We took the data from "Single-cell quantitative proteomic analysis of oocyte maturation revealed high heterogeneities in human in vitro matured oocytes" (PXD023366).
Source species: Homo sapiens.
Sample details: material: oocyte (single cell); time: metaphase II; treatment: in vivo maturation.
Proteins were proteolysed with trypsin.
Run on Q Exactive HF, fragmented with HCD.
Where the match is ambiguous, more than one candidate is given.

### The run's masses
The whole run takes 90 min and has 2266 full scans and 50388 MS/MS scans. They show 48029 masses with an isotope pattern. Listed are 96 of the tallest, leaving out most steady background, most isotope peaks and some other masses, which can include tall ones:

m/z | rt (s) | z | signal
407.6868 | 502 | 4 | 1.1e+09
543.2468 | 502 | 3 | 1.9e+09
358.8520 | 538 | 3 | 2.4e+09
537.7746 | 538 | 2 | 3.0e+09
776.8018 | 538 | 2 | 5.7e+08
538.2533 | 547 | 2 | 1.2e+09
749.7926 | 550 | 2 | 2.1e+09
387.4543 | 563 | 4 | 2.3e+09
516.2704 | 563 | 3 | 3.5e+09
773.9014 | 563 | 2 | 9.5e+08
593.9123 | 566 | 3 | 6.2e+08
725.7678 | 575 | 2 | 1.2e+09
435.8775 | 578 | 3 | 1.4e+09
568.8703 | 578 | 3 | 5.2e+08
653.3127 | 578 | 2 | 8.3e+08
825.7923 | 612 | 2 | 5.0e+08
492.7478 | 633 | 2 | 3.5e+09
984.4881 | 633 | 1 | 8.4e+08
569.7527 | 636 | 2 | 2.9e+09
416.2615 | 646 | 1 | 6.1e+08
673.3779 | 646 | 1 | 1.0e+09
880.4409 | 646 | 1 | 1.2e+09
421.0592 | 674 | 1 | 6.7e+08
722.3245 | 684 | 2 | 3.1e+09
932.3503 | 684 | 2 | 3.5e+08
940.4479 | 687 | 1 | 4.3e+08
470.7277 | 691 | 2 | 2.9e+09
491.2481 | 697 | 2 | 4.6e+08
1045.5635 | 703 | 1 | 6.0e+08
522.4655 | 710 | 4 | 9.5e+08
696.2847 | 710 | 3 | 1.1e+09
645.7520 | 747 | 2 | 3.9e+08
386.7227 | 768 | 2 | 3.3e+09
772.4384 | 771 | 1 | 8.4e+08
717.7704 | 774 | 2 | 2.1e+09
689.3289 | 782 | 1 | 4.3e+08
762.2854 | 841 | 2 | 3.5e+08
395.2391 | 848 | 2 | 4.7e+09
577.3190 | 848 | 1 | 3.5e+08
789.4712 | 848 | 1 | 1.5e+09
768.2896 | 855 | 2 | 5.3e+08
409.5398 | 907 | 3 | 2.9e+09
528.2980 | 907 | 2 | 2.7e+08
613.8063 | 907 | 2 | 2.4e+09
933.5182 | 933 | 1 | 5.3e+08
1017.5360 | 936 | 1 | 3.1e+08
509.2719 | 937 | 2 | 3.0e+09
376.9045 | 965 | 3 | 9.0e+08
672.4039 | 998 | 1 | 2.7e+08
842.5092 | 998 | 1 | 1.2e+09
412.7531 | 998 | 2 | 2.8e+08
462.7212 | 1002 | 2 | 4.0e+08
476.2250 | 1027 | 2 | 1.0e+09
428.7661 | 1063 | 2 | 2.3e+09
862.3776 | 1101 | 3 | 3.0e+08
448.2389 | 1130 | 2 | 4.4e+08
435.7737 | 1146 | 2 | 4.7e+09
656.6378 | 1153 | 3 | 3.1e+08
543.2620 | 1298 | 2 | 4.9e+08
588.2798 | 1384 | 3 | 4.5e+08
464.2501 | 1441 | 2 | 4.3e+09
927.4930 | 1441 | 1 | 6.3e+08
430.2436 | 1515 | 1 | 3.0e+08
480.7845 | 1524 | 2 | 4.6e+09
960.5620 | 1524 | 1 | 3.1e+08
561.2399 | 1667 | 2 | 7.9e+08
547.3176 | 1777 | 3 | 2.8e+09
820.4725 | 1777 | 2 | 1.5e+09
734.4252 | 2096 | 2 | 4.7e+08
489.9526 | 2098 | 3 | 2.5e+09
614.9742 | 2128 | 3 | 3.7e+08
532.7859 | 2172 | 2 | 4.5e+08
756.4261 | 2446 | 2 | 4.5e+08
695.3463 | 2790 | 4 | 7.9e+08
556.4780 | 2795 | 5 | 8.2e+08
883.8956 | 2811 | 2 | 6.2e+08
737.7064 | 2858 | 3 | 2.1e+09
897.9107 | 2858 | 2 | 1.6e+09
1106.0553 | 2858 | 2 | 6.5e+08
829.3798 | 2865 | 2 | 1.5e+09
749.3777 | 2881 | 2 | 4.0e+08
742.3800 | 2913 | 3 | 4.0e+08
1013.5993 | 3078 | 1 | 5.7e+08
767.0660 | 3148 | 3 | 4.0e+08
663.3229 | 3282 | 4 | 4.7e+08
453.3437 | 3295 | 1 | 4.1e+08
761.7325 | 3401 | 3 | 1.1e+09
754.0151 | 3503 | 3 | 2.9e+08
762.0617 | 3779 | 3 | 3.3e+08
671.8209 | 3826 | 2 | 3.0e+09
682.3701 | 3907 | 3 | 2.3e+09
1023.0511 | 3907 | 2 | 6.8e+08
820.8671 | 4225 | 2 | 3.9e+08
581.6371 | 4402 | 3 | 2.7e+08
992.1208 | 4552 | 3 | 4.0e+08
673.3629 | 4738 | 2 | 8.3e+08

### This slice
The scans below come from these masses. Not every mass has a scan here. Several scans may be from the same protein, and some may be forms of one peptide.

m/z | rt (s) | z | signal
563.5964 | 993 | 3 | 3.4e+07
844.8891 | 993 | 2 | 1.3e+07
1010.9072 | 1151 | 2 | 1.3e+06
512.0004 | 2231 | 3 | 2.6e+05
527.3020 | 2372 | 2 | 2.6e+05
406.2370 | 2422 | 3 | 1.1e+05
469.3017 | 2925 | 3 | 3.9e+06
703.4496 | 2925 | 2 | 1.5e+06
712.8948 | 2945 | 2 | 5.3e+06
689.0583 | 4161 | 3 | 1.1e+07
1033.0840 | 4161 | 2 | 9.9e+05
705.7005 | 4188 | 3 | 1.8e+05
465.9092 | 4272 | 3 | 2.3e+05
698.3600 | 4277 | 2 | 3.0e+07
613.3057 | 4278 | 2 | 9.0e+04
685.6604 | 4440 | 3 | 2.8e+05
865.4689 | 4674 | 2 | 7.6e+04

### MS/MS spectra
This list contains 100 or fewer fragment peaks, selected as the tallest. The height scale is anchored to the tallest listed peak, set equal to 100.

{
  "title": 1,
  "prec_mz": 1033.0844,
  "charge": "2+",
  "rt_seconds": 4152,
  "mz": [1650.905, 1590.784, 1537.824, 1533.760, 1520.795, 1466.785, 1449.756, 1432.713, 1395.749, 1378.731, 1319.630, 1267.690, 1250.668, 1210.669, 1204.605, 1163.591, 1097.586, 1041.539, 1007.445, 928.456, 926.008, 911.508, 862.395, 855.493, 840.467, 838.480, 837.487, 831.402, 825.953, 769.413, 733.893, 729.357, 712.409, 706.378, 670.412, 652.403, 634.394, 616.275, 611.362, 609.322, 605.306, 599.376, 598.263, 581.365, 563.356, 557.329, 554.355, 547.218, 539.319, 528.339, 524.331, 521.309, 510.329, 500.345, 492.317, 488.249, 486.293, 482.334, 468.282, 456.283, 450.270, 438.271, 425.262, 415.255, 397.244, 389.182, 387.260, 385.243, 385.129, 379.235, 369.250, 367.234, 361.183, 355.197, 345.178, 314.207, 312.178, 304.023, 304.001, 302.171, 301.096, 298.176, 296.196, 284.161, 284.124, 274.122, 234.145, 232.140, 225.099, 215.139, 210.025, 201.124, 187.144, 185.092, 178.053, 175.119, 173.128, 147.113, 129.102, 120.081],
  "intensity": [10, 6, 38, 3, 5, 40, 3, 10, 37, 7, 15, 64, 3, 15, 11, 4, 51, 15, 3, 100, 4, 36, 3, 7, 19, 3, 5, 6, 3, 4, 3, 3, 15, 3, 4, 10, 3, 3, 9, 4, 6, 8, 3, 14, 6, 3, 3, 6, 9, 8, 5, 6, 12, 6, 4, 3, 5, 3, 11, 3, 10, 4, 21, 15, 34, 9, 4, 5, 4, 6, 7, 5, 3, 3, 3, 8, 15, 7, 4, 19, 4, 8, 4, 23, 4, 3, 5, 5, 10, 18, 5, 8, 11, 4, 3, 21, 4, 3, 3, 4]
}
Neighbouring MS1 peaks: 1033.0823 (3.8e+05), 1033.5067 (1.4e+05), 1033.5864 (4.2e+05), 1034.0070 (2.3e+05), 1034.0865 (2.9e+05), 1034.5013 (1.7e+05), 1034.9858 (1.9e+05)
Ranking:
* TLSLLAAQGLWAQTSVLHR | near certain
Protein: NACHT, LRR and PYD domains-containing protein 2 (NLRP2, Q9NX02)
Ions assigned:
173.128,LS-28 internal
175.119,y1
187.144,a2
201.124,LS internal
215.139,b2
284.161,b3-18
296.196,LSL-18 internal
302.171,b3
312.178,y2
314.207,LSL internal
369.250,LLAA internal
385.243,SLLA internal
387.260,a4
397.244,b4-18
415.255,b4
425.262,y3
500.345,a5
510.329,b5-18
524.331,y4
528.339,b5
581.365,b6-18
599.376,b6
611.362,y5
652.403,b7-18
670.412,b7
712.409,y6
733.893,y13(2+)
769.413,y14(2+)
825.953,y15(2+)
837.487,b9-18
840.467,y7
855.493,b9
911.508,y8
926.008,y17(2+)
1097.586,y9
1210.669,y10
1250.668,y11-17
1267.690,y11
1378.731,y12-17
1395.749,y12
1449.756,y13-17
1466.785,y13
1520.795,y14-17
1537.824,y14
1650.905,y15
Apparently also in the isolation window: TTLC(+57.02)GTLDYLPPEMIEGR/2 at m/z 1033.50, with y2 232.140, y3 361.183, y5 605.306, y7 831.402, b8 862.395, y8 928.456, y9 1041.539, y10 1204.605, y11 1319.630, y12 1432.713, y13 1533.760, y14 1590.784

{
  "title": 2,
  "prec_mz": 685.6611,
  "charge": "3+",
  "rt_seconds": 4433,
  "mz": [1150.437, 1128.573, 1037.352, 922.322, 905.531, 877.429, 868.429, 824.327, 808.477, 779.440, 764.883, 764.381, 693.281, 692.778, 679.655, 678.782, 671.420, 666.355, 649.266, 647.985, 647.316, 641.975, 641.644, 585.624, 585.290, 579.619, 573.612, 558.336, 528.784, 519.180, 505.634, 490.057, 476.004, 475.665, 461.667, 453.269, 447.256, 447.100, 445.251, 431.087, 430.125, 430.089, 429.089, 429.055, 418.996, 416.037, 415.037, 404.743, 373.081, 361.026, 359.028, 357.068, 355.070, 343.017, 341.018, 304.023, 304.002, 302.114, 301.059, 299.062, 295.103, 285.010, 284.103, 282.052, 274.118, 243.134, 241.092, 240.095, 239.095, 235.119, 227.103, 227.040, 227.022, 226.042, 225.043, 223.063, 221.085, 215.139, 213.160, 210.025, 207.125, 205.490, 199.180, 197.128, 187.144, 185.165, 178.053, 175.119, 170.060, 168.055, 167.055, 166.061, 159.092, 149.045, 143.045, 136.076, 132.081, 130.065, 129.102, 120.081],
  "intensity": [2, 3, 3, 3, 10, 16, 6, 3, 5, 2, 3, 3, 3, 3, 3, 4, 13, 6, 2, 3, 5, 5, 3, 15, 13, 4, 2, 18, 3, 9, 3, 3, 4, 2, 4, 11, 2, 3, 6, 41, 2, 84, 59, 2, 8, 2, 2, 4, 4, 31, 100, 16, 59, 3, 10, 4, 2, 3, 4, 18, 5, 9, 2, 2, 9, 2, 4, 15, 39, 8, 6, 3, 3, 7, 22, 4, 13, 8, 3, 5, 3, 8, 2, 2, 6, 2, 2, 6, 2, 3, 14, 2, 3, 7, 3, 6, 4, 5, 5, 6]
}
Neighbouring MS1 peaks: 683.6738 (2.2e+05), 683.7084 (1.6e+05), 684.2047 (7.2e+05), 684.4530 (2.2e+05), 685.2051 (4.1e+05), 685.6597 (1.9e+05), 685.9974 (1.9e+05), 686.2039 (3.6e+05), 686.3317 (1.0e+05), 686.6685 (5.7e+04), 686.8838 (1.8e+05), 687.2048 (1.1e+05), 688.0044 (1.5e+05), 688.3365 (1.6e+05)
Ranking:
* DWPELQDDIPHILAQAR + a calcium ion in place of two protons (+37.947 Da) (site open) | toss-up
Protein: NACHT, LRR and PYD domains-containing protein 2 (NLRP2, Q9NX02), if the peptide is right
Ions assigned:
159.092,imm. W
175.119,y1
274.118,a2
284.103,b2-18
302.114,b2
404.743,y7(2+)
445.251,y4
453.269,y8(2+)
558.336,y5
585.290,y15(3+)
585.624,y15(3+) 13C
647.316,y16(3+)
671.420,y6
679.655,precursor-18(3+)
692.778,b11(2+)
693.281,b11(2+) 13C
764.381,y13(2+)
764.883,y13(2+) 13C
808.477,y7
868.429,y15-18(2+)
877.429,y15(2+)
905.531,y8
922.322,b7
1037.352,b8
1150.437,b9

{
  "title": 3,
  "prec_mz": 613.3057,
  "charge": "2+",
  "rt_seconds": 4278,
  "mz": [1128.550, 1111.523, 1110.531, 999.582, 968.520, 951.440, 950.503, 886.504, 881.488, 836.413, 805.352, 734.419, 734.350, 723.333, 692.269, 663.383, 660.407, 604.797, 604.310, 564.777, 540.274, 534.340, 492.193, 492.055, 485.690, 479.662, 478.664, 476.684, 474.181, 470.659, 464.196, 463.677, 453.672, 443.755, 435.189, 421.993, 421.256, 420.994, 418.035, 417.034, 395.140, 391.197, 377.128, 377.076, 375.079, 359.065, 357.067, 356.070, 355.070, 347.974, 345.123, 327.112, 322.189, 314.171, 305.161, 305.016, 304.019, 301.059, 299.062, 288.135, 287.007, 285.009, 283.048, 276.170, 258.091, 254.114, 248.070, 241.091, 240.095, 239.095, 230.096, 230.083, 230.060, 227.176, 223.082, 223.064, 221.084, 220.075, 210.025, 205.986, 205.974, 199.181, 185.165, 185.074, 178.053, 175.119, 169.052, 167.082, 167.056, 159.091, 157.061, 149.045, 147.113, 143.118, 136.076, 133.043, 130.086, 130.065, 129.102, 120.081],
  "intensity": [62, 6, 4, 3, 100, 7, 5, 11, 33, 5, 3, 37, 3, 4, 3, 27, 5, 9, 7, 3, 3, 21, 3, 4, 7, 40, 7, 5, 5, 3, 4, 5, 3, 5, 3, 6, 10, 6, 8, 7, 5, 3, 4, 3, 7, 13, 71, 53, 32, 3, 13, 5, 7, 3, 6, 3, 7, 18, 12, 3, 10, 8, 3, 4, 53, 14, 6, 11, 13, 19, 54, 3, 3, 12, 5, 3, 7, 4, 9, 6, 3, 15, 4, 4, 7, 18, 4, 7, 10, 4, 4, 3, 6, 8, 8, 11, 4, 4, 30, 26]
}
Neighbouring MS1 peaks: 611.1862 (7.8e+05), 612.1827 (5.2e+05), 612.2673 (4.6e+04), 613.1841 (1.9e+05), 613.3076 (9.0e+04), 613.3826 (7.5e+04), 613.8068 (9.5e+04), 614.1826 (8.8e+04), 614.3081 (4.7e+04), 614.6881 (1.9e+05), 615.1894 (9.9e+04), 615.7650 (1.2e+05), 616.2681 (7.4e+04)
Ranking:
* PC(+57.02)SFAELVFR | near certain
Protein: NACHT, LRR and PYD domains-containing protein 2 (NLRP2, Q9NX02)
Ions assigned:
120.081,imm. F
133.043,imm. C(cam)
175.119,y1
220.075,C(+57.02)S-28 internal
230.060,C(+57.02)S-18 internal
230.096,a2
248.070,C(+57.02)S internal
258.091,b2
305.161,y2-17
314.171,AEL internal
322.189,y2
327.112,b3-18
345.123,b3
377.128,C(+57.02)SF-18 internal
395.140,C(+57.02)SF internal
421.256,y3
435.189,SFAE internal
464.196,a4
474.181,b4-18
492.193,b4
534.340,y4
564.777,y9(2+)
604.797,precursor-17(2+)
663.383,y5
692.269,b6
734.419,y6
805.352,b7
881.488,y7
950.503,y8-18
968.520,y8
1110.531,y9-18
1111.523,y9-17
1128.550,y9

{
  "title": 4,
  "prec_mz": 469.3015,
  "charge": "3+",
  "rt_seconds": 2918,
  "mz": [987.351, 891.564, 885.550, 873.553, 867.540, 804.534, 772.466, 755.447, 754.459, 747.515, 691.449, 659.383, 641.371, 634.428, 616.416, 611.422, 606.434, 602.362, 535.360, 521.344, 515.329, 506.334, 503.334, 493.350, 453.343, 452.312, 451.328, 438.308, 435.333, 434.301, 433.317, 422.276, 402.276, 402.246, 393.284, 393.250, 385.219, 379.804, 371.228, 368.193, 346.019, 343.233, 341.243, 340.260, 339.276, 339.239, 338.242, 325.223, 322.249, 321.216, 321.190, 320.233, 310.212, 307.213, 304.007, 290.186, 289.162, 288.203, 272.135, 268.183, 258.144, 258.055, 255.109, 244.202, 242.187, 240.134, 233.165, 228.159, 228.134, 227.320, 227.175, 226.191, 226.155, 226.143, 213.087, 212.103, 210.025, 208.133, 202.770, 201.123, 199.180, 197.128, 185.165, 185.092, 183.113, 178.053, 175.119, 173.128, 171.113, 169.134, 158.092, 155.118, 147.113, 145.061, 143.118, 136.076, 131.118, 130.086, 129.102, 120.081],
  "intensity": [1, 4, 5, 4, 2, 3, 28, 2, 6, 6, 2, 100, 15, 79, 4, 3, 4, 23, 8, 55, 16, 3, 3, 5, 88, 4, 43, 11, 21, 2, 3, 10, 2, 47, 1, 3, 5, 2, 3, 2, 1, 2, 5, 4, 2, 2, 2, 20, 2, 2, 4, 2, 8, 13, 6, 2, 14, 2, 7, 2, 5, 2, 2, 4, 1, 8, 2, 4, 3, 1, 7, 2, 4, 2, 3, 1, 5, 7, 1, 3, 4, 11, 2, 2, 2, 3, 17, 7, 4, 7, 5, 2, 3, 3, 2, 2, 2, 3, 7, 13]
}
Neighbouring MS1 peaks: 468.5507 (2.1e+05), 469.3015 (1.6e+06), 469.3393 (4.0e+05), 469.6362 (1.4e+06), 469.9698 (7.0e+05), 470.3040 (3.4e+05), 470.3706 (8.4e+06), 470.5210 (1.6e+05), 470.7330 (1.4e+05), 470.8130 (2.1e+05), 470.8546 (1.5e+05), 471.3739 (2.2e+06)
Ranking:
* KPVPVLLGSLLNR | near certain
Protein: NACHT, LRR and PYD domains-containing protein 2 (NLRP2, Q9NX02)
Ions assigned:
143.118,LG-28 internal
145.061,GS internal
158.092,y1-17
169.134,PV-28 internal
171.113,LG internal
173.128,SL-28 internal
175.119,y1
183.113,SL-18 internal
197.128,PV internal
199.180,LL-28 internal
201.123,SL internal
226.155,b2
227.175,LL internal
228.134,LN internal
240.134,LGS-18 internal
258.144,LGS internal
272.135,y2-17
289.162,y2
307.213,b3-18
310.212,PVL internal
321.190,y6-18(2+)
325.223,b3
371.228,LLGS internal
385.219,y3-17
393.250,PVPV internal
402.246,y3
422.276,b4
493.350,a5
503.334,b5-18
506.334,PVPVL internal
515.329,y4
521.344,b5
602.362,y5
606.434,a6
616.416,b6-18
634.428,b6
641.371,y6-18
659.383,y6
747.515,b7
754.459,y7-18
755.447,y7-17
772.466,y7
804.534,b8
867.540,y8-18
873.553,b9-18
885.550,y8
891.564,b9

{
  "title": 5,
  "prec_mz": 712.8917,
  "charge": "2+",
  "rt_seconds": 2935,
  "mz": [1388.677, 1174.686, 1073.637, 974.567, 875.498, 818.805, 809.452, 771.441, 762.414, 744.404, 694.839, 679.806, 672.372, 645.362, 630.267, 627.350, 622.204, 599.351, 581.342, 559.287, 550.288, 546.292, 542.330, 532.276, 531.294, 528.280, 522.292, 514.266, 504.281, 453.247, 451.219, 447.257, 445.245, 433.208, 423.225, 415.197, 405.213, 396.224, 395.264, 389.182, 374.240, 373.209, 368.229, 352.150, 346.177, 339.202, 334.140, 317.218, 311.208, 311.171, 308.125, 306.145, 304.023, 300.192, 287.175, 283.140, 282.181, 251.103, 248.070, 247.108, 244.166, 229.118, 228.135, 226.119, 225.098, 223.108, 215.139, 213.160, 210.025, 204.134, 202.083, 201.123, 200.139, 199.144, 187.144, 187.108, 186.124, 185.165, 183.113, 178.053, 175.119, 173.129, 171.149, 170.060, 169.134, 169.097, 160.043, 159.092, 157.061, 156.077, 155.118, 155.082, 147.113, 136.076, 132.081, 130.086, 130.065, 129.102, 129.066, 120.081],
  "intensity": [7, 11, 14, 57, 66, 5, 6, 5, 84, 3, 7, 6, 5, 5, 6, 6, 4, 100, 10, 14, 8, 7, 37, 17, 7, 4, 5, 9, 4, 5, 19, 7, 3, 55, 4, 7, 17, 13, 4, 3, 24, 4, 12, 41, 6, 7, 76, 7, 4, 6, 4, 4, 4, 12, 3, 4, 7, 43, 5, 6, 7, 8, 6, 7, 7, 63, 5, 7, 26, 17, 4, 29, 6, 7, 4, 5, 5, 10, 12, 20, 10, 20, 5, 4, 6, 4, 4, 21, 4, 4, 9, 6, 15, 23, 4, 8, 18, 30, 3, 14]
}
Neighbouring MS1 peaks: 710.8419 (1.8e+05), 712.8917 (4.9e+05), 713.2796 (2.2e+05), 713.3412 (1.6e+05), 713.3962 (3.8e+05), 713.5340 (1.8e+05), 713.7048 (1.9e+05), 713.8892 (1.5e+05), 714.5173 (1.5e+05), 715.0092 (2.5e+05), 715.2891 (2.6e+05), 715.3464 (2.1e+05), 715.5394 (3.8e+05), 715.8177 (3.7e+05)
Ranking:
* SYTVVLYGPAGLGK | near certain
Protein: NACHT, LRR and PYD domains-containing protein 2 (NLRP2, Q9NX02)
Ions assigned:
129.066,AG internal
129.102,y1-18
130.086,y1-17
136.076,imm. Y
147.113,y1
155.082,GP internal
169.097,PA internal
171.149,VV-28 internal
173.129,TV-28 internal
183.113,TV-18 internal
185.165,VL-28 internal
186.124,y2-18
187.108,y2-17
199.144,VV internal
201.123,TV internal
204.134,y2
213.160,VL internal
223.108,a2
226.119,GPA internal
228.135,GLG internal
251.103,b2
283.140,GPAG internal
300.192,y3-17
317.218,y3
334.140,b3-18
339.202,PAGL internal
352.150,b3
374.240,y4
389.182,YGPA internal
396.224,PAGLG internal
423.225,a4
433.208,b4-18
451.219,b4
522.292,a5
532.276,b5-18
542.330,y6
550.288,b5
599.351,y7
645.362,b6-18
762.414,y8
875.498,y9
974.567,y10
1073.637,y11
1174.686,y12

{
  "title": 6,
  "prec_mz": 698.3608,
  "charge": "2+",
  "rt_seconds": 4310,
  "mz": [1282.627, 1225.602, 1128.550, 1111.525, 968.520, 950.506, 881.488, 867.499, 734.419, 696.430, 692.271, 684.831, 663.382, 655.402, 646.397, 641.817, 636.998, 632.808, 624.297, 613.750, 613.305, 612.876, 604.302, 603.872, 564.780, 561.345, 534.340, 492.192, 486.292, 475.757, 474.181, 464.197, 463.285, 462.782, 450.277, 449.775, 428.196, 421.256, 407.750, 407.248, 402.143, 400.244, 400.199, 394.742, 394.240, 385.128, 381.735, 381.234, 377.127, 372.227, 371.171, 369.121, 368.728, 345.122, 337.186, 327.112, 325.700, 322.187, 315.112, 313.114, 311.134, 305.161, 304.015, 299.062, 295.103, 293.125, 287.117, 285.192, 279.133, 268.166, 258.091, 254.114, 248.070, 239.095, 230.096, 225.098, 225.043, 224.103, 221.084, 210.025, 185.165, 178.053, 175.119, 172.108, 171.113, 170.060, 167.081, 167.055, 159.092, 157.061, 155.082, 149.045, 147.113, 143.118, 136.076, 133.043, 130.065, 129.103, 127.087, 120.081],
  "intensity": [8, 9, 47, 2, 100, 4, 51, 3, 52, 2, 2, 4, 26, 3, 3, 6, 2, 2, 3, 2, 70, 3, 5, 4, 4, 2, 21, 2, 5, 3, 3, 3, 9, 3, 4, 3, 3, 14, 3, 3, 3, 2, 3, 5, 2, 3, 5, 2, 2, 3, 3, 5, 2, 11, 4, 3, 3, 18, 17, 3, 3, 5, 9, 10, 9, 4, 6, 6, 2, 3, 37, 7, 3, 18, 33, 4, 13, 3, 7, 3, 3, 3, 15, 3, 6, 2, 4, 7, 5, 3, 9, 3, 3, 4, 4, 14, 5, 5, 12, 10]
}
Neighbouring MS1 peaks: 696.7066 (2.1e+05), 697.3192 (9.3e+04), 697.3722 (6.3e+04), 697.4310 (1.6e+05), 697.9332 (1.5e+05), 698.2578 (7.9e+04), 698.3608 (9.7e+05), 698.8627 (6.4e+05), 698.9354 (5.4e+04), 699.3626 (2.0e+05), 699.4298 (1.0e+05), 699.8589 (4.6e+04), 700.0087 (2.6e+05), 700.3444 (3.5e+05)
Relative to scan 3, the neutral mass is about 170.11 Da heavier. Recurring here: that scan's y3, y4, y5, y6, y7, y8, y9 and y9(2+). Shifted by that mass: scan 3's b2 to 428.196 (b4 here).
Ranking:
* LGPC(+57.02)SFAELVFR | near certain
Protein: NACHT, LRR and PYD domains-containing protein 2 (NLRP2, Q9NX02)
Ions assigned:
120.081,imm. F
127.087,GP-28 internal
133.043,imm. C(cam)
143.118,a2
155.082,GP internal
171.113,b2
175.119,y1
230.096,PC(+57.02)-28 internal
248.070,C(+57.02)S internal
258.091,PC(+57.02) internal
268.166,b3
305.161,y2-17
315.112,GPC(+57.02) internal
322.187,y2
327.112,PC(+57.02)S-18 internal
345.122,PC(+57.02)S internal
400.199,a4
402.143,GPC(+57.02)S internal
421.256,y3
428.196,b4
475.757,y8-18(2+)
492.192,PC(+57.02)SF internal
534.340,y4
564.780,y9(2+)
604.302,y10-18(2+)
613.305,y10(2+)
632.808,y11-18(2+)
641.817,y11(2+)
663.382,y5
692.271,PC(+57.02)SFAE internal
734.419,y6
881.488,y7
950.506,y8-18
968.520,y8
1111.525,y9-17
1128.550,y9
1225.602,y10
1282.627,y11

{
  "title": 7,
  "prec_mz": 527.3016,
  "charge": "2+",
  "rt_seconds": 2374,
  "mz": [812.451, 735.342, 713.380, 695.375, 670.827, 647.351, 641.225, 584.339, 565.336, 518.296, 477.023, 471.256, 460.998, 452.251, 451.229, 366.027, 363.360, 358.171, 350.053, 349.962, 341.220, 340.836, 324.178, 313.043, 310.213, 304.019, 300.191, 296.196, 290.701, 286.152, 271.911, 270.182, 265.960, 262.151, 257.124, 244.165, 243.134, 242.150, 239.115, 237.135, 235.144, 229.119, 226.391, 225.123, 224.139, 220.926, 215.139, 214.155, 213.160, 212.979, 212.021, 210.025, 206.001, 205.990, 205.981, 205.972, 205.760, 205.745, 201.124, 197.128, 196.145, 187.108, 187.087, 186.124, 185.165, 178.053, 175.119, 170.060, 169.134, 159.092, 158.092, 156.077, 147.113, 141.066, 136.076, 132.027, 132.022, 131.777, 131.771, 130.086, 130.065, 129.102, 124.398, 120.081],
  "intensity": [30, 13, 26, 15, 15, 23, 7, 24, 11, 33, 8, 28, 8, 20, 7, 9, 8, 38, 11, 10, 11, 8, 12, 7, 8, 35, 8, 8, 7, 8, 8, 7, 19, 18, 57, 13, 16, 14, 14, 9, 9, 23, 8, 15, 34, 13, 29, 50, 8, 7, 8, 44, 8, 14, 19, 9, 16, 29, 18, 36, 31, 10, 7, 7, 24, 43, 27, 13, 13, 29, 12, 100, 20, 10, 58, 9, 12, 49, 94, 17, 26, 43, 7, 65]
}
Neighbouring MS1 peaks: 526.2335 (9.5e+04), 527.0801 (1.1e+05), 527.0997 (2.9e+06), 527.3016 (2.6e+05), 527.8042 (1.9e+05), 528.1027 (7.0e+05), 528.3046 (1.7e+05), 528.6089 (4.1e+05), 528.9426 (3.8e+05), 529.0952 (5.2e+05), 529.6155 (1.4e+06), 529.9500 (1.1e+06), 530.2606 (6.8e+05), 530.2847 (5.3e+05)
Ranking:
* QLVEILTTH | near certain
Protein: NACHT, LRR and PYD domains-containing protein 2 (NLRP2, Q9NX02)
Ions assigned:
156.077,y1
214.155,a2
224.139,b2-18
225.123,b2-17
239.115,y2-18
242.150,b2
257.124,y2
341.220,b3
358.171,y3
452.251,b4-18
471.256,y4
518.296,precursor-18(2+)
565.336,b5-18
584.339,y5
695.375,y6-18
713.380,y6
812.451,y7

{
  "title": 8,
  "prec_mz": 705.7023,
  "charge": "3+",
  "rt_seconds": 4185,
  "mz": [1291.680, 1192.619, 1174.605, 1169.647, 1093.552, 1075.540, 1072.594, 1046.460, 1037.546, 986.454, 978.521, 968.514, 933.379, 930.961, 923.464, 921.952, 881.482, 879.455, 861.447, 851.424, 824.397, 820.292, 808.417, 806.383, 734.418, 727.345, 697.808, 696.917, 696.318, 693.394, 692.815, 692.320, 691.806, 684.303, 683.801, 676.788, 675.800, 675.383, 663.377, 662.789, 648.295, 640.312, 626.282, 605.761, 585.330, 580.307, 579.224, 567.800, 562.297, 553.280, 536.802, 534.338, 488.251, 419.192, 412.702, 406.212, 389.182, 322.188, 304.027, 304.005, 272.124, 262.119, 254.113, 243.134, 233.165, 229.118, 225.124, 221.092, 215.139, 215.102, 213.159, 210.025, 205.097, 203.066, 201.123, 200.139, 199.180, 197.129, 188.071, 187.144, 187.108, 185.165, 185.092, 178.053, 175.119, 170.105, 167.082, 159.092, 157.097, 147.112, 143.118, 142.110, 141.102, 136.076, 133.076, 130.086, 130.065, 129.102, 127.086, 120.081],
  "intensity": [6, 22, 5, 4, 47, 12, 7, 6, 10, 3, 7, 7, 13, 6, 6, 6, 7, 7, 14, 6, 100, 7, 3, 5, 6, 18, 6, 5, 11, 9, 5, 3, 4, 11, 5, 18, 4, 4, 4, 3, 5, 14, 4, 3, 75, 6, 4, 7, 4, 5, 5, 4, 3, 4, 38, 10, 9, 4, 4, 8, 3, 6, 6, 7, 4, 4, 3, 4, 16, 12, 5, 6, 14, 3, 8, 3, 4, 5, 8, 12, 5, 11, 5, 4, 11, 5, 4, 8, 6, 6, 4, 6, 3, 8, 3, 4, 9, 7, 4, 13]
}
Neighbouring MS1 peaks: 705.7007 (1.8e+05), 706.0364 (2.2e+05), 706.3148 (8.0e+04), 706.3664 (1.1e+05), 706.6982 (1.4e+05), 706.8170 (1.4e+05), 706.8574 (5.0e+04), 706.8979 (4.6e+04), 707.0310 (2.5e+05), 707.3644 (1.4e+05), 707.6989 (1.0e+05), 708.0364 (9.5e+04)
Ranking:
* EISLHLN(+0.98)AVDVVPSSFC(+57.02)VK | near certain
Protein: NACHT, LRR and PYD domains-containing protein 2 (NLRP2, Q9NX02)
Ions assigned:
120.081,imm. F
129.102,y1-18
130.086,y1-17
147.112,y1
157.097,PS-28 internal
167.082,PS-18 internal
185.092,PS internal
187.108,VD-28 internal
197.129,VP internal
201.123,IS internal
215.102,VD internal
215.139,a2
225.124,b2-18
229.118,LN(+0.98) internal
243.134,b2
254.113,PSS-18 internal
272.124,PSS internal
389.182,y3-17
406.212,y3
412.702,y7(2+)
419.192,PSSF internal
553.280,y4
562.297,b5-18
579.224,PSSFC(+57.02) internal
580.307,b5
640.312,y5
675.383,b6-18
693.394,b6
727.345,y6
806.383,y7-18
808.417,b7
824.397,y7
861.447,b8-18
879.455,b8
923.464,y8
978.521,b9
1075.540,b10-18
1093.552,b10
1174.605,b11-18
1192.619,b11
1291.680,b12

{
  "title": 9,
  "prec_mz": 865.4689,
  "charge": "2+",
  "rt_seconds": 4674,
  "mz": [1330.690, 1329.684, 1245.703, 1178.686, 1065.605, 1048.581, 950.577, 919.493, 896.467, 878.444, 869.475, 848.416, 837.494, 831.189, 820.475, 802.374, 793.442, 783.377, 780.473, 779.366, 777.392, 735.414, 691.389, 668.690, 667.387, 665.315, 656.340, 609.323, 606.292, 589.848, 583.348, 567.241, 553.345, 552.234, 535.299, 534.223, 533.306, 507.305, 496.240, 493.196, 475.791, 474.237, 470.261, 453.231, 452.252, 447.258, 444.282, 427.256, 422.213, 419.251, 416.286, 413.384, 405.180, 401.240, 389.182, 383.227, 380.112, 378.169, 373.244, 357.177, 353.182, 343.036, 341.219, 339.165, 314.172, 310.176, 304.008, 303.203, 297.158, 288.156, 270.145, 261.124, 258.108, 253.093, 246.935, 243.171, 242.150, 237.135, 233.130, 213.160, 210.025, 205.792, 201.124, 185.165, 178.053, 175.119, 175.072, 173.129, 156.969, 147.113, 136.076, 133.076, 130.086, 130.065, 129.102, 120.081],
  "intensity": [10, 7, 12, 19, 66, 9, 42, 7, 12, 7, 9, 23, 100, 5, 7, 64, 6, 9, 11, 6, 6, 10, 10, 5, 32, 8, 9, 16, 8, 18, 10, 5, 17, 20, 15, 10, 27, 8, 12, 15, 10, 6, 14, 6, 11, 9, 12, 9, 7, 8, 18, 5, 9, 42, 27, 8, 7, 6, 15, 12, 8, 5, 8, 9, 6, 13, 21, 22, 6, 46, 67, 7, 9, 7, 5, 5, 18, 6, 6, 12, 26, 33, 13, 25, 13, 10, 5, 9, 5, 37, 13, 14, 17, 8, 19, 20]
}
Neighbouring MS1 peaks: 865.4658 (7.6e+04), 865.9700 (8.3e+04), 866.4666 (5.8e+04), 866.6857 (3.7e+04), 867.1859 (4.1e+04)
Ranking:
* SSLLC(+47.98)LDLGLNHIGVK | very likely
Protein: NACHT, LRR and PYD domains-containing protein 2 (NLRP2, Q9NX02)
Ions assigned:
129.102,y1-18
130.086,y1-17
147.113,y1
173.129,SL-28 internal
175.072,b2
201.124,SL internal
270.145,b3-18
288.156,b3
303.203,y3
373.244,a4
378.169,LLC(+47.98) internal
380.112,C(+47.98)LD internal
383.227,b4-18
401.240,b4
416.286,y4
419.251,y8(2+)
422.213,GLNH internal
475.791,y9(2+)
493.196,LC(+47.98)LD internal
533.306,y10(2+)
534.223,b5-18
552.234,b5
553.345,y5
589.848,y11(2+)
656.340,y12-18(2+)
665.315,b6
667.387,y6
780.473,y7
820.475,y8-17
837.494,y8
950.577,y9
1048.581,y10-17
1065.605,y10
1178.686,y11
1329.684,y12
1330.690,y12 13C

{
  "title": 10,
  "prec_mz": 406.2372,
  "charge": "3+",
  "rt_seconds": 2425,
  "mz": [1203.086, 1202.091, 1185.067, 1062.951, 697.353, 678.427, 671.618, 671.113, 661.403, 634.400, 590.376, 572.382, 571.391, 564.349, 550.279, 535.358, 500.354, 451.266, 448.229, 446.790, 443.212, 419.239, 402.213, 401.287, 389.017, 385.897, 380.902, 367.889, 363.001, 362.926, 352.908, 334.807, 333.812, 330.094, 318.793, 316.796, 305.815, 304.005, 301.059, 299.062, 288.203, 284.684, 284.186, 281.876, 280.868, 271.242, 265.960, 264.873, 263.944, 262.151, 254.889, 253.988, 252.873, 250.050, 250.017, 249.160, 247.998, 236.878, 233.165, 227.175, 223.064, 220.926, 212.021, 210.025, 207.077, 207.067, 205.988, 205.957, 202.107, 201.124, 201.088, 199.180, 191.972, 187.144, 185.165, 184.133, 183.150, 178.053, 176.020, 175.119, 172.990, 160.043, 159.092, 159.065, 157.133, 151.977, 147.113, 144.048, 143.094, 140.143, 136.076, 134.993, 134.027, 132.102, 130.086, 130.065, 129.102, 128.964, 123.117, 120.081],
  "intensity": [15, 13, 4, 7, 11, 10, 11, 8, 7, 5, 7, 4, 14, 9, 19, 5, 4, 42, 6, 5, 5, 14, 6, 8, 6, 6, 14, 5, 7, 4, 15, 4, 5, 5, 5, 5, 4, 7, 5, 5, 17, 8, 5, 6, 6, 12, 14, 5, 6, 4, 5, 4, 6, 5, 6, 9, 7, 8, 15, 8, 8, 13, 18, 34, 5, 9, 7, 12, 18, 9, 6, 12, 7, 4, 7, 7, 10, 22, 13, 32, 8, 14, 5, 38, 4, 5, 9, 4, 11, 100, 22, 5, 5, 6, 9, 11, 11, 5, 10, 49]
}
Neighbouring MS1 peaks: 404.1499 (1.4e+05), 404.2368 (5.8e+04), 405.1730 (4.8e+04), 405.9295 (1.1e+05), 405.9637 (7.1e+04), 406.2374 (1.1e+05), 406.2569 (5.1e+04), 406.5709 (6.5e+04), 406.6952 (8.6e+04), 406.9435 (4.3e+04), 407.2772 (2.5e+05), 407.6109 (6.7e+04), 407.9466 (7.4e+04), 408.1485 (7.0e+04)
Ranking:
* ILAEEPIYIR | very likely
Protein: NACHT, LRR and PYD domains-containing protein 2 (NLRP2, Q9NX02)
Ions assigned:
136.076,imm. Y
175.119,y1
199.180,a2
227.175,b2
288.203,y2
451.266,y3
564.349,y4
661.403,y5

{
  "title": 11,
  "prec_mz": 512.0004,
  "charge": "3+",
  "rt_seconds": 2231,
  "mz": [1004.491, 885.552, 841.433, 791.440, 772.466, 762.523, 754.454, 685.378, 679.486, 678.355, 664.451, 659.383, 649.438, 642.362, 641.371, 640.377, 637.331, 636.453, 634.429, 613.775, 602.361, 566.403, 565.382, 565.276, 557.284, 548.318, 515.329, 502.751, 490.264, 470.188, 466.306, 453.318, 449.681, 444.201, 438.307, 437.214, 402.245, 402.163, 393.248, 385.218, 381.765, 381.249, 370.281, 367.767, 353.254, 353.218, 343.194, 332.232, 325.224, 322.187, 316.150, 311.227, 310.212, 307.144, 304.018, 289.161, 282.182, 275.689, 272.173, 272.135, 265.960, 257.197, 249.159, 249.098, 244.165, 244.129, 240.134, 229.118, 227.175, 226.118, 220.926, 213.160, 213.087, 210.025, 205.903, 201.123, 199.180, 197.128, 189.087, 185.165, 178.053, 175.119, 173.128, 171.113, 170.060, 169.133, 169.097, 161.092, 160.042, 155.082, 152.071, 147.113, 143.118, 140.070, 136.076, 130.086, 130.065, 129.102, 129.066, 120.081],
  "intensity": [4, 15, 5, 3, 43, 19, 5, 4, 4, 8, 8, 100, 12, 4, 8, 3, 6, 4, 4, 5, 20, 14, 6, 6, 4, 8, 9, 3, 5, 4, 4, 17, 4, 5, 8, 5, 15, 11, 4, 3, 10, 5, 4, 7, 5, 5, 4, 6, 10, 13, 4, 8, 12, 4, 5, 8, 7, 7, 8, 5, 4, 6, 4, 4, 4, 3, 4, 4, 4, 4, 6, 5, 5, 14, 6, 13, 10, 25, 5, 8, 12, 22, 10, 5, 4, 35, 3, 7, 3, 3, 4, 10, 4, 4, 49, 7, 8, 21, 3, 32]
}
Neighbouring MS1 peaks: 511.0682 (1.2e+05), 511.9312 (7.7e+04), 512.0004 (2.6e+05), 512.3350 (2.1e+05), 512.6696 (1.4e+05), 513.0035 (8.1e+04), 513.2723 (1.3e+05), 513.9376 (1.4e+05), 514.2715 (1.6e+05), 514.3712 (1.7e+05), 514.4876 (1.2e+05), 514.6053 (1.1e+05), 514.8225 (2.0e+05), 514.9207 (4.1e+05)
Against scan 4, this peptide measures about 128.10 Da heavier. Recurring here: scan 4's y1, y2, y3, y4, y5, y6, y7 and y8. Shifted by that mass: scan 4's b3 to 453.318 (b4 here), b5 to 649.438 (b6 here), b6 to 762.523 (b7 here).
Ranking:
* KKPVPVLLGSLLNR | near certain
Protein: NACHT, LRR and PYD domains-containing protein 2 (NLRP2, Q9NX02)
Ions assigned:
129.102,b2(2+)
175.119,y1
257.197,b2
272.135,y2-17
275.689,b5(2+)
289.161,y2
310.212,PVL internal
325.224,b6(2+)
381.765,b7(2+)
385.218,y3-17
393.248,PVPV internal
402.245,y3
438.307,b8(2+)
453.318,b4
515.329,y4
602.361,y5
641.371,y6-18
642.362,y6-17
649.438,b6
659.383,y6
754.454,y7-18
762.523,b7
772.466,y7
885.552,y8
Apparently also in the isolation window: TSLDLYANVIHC(+57.02)K/3 at m/z 511.93, with y1 147.113, b2 189.087, y2 307.144, y3 444.201, y4 557.284, y7 841.433, y8 1004.491

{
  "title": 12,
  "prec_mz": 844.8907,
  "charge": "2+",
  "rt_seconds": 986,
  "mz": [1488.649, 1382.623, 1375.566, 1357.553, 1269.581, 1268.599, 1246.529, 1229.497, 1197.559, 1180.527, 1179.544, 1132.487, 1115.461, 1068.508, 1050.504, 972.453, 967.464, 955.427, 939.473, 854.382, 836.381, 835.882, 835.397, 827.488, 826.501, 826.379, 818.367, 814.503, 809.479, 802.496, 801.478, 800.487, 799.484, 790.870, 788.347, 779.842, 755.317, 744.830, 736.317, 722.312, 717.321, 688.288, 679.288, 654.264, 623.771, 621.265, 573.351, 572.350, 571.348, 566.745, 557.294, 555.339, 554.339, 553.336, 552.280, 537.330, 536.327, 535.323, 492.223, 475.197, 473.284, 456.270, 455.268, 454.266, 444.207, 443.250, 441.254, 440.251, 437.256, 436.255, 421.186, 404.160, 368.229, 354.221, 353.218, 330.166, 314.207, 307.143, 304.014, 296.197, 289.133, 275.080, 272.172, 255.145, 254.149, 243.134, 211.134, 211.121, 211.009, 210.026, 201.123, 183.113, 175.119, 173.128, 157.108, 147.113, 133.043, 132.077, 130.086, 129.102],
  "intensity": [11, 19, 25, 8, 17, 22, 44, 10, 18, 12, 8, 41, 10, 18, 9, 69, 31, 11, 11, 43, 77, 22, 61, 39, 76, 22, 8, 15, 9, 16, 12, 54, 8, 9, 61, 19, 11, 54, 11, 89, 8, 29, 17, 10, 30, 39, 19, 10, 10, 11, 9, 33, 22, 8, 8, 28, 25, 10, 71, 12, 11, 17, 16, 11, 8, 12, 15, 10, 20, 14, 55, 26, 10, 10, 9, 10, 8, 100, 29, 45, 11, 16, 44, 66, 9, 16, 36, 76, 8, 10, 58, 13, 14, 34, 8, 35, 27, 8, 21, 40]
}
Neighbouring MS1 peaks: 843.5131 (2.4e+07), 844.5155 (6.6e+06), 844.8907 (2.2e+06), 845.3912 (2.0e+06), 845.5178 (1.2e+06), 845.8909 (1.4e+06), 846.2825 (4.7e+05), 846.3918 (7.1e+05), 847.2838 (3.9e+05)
Ranking:
* LSLENC(+57.02)HLTEANC(+57.02)K | near certain
Protein: NACHT, LRR and PYD domains-containing protein 2 (NLRP2, Q9NX02)
Ions assigned:
129.102,y1-18
130.086,y1-17
133.043,imm. C(cam)
147.113,y1
173.128,a2
183.113,b2-18
201.123,b2
243.134,LE internal
275.080,NC(+57.02) internal
289.133,y2-18
296.197,b3-18
307.143,y2
314.207,b3
330.166,SLE internal
404.160,y3-17
421.186,y3
443.250,b4
444.207,SLEN internal
475.197,y4-17
492.223,y4
557.294,b5
566.745,y9(2+)
621.265,y5
623.771,y10(2+)
679.288,y11-18(2+)
688.288,y11(2+)
717.321,b6
722.312,y6
736.317,y12-17(2+)
744.830,y12(2+)
779.842,y13-17(2+)
788.347,y13(2+)
818.367,y7-17
835.397,y7
835.882,precursor-18(2+)
836.381,precursor-17(2+)
854.382,b7
939.473,a8
955.427,y8-17
967.464,b8
972.453,y8
1050.504,b9-18
1068.508,b9
1115.461,y9-17
1132.487,y9
1179.544,b10-18
1180.527,b10-17
1197.559,b10
1229.497,y10-17
1246.529,y10
1268.599,b11
1357.553,y11-18
1375.566,y11
1382.623,b12
1488.649,y12

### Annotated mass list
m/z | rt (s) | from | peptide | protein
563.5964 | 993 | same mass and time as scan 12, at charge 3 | LSLENC(+57.02)HLTEANC(+57.02)K | NLRP2
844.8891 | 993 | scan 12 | LSLENC(+57.02)HLTEANC(+57.02)K | NLRP2
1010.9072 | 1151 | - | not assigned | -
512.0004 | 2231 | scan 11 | KKPVPVLLGSLLNR | NLRP2
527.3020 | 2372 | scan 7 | QLVEILTTH | NLRP2
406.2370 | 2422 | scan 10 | ILAEEPIYIR | NLRP2
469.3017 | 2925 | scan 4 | KPVPVLLGSLLNR | NLRP2
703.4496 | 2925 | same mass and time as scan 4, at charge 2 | KPVPVLLGSLLNR | NLRP2
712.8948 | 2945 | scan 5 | SYTVVLYGPAGLGK | NLRP2
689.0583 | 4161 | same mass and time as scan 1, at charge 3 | TLSLLAAQGLWAQTSVLHR | NLRP2
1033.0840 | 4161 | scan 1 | TLSLLAAQGLWAQTSVLHR | NLRP2
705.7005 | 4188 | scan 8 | EISLHLN(+0.98)AVDVVPSSFC(+57.02)VK | NLRP2
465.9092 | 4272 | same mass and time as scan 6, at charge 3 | LGPC(+57.02)SFAELVFR | NLRP2
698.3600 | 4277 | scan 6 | LGPC(+57.02)SFAELVFR | NLRP2
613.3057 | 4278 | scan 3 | PC(+57.02)SFAELVFR | NLRP2
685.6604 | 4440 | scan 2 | DWPELQDDIPHILAQAR, carrying a calcium ion in place of two protons (+37.947 Da) at an undetermined site (only a guess) | NLRP2, if the peptide is right
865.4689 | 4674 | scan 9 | SSLLC(+47.98)LDLGLNHIGVK | NLRP2

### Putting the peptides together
- Scans 1, 3, 4, 5, 6, 7, 8, 9, 10, 11 and 12: 11 peptides of NACHT, LRR and PYD domains-containing protein 2 (NLRP2, Q9NX02). These scans cover residues 54-62, 206-219, 253-264, 311-324, 346-355, 449-467, 627-645, 845-858 and 925-940 of its 1062 residues. Scan 2 may belong here too.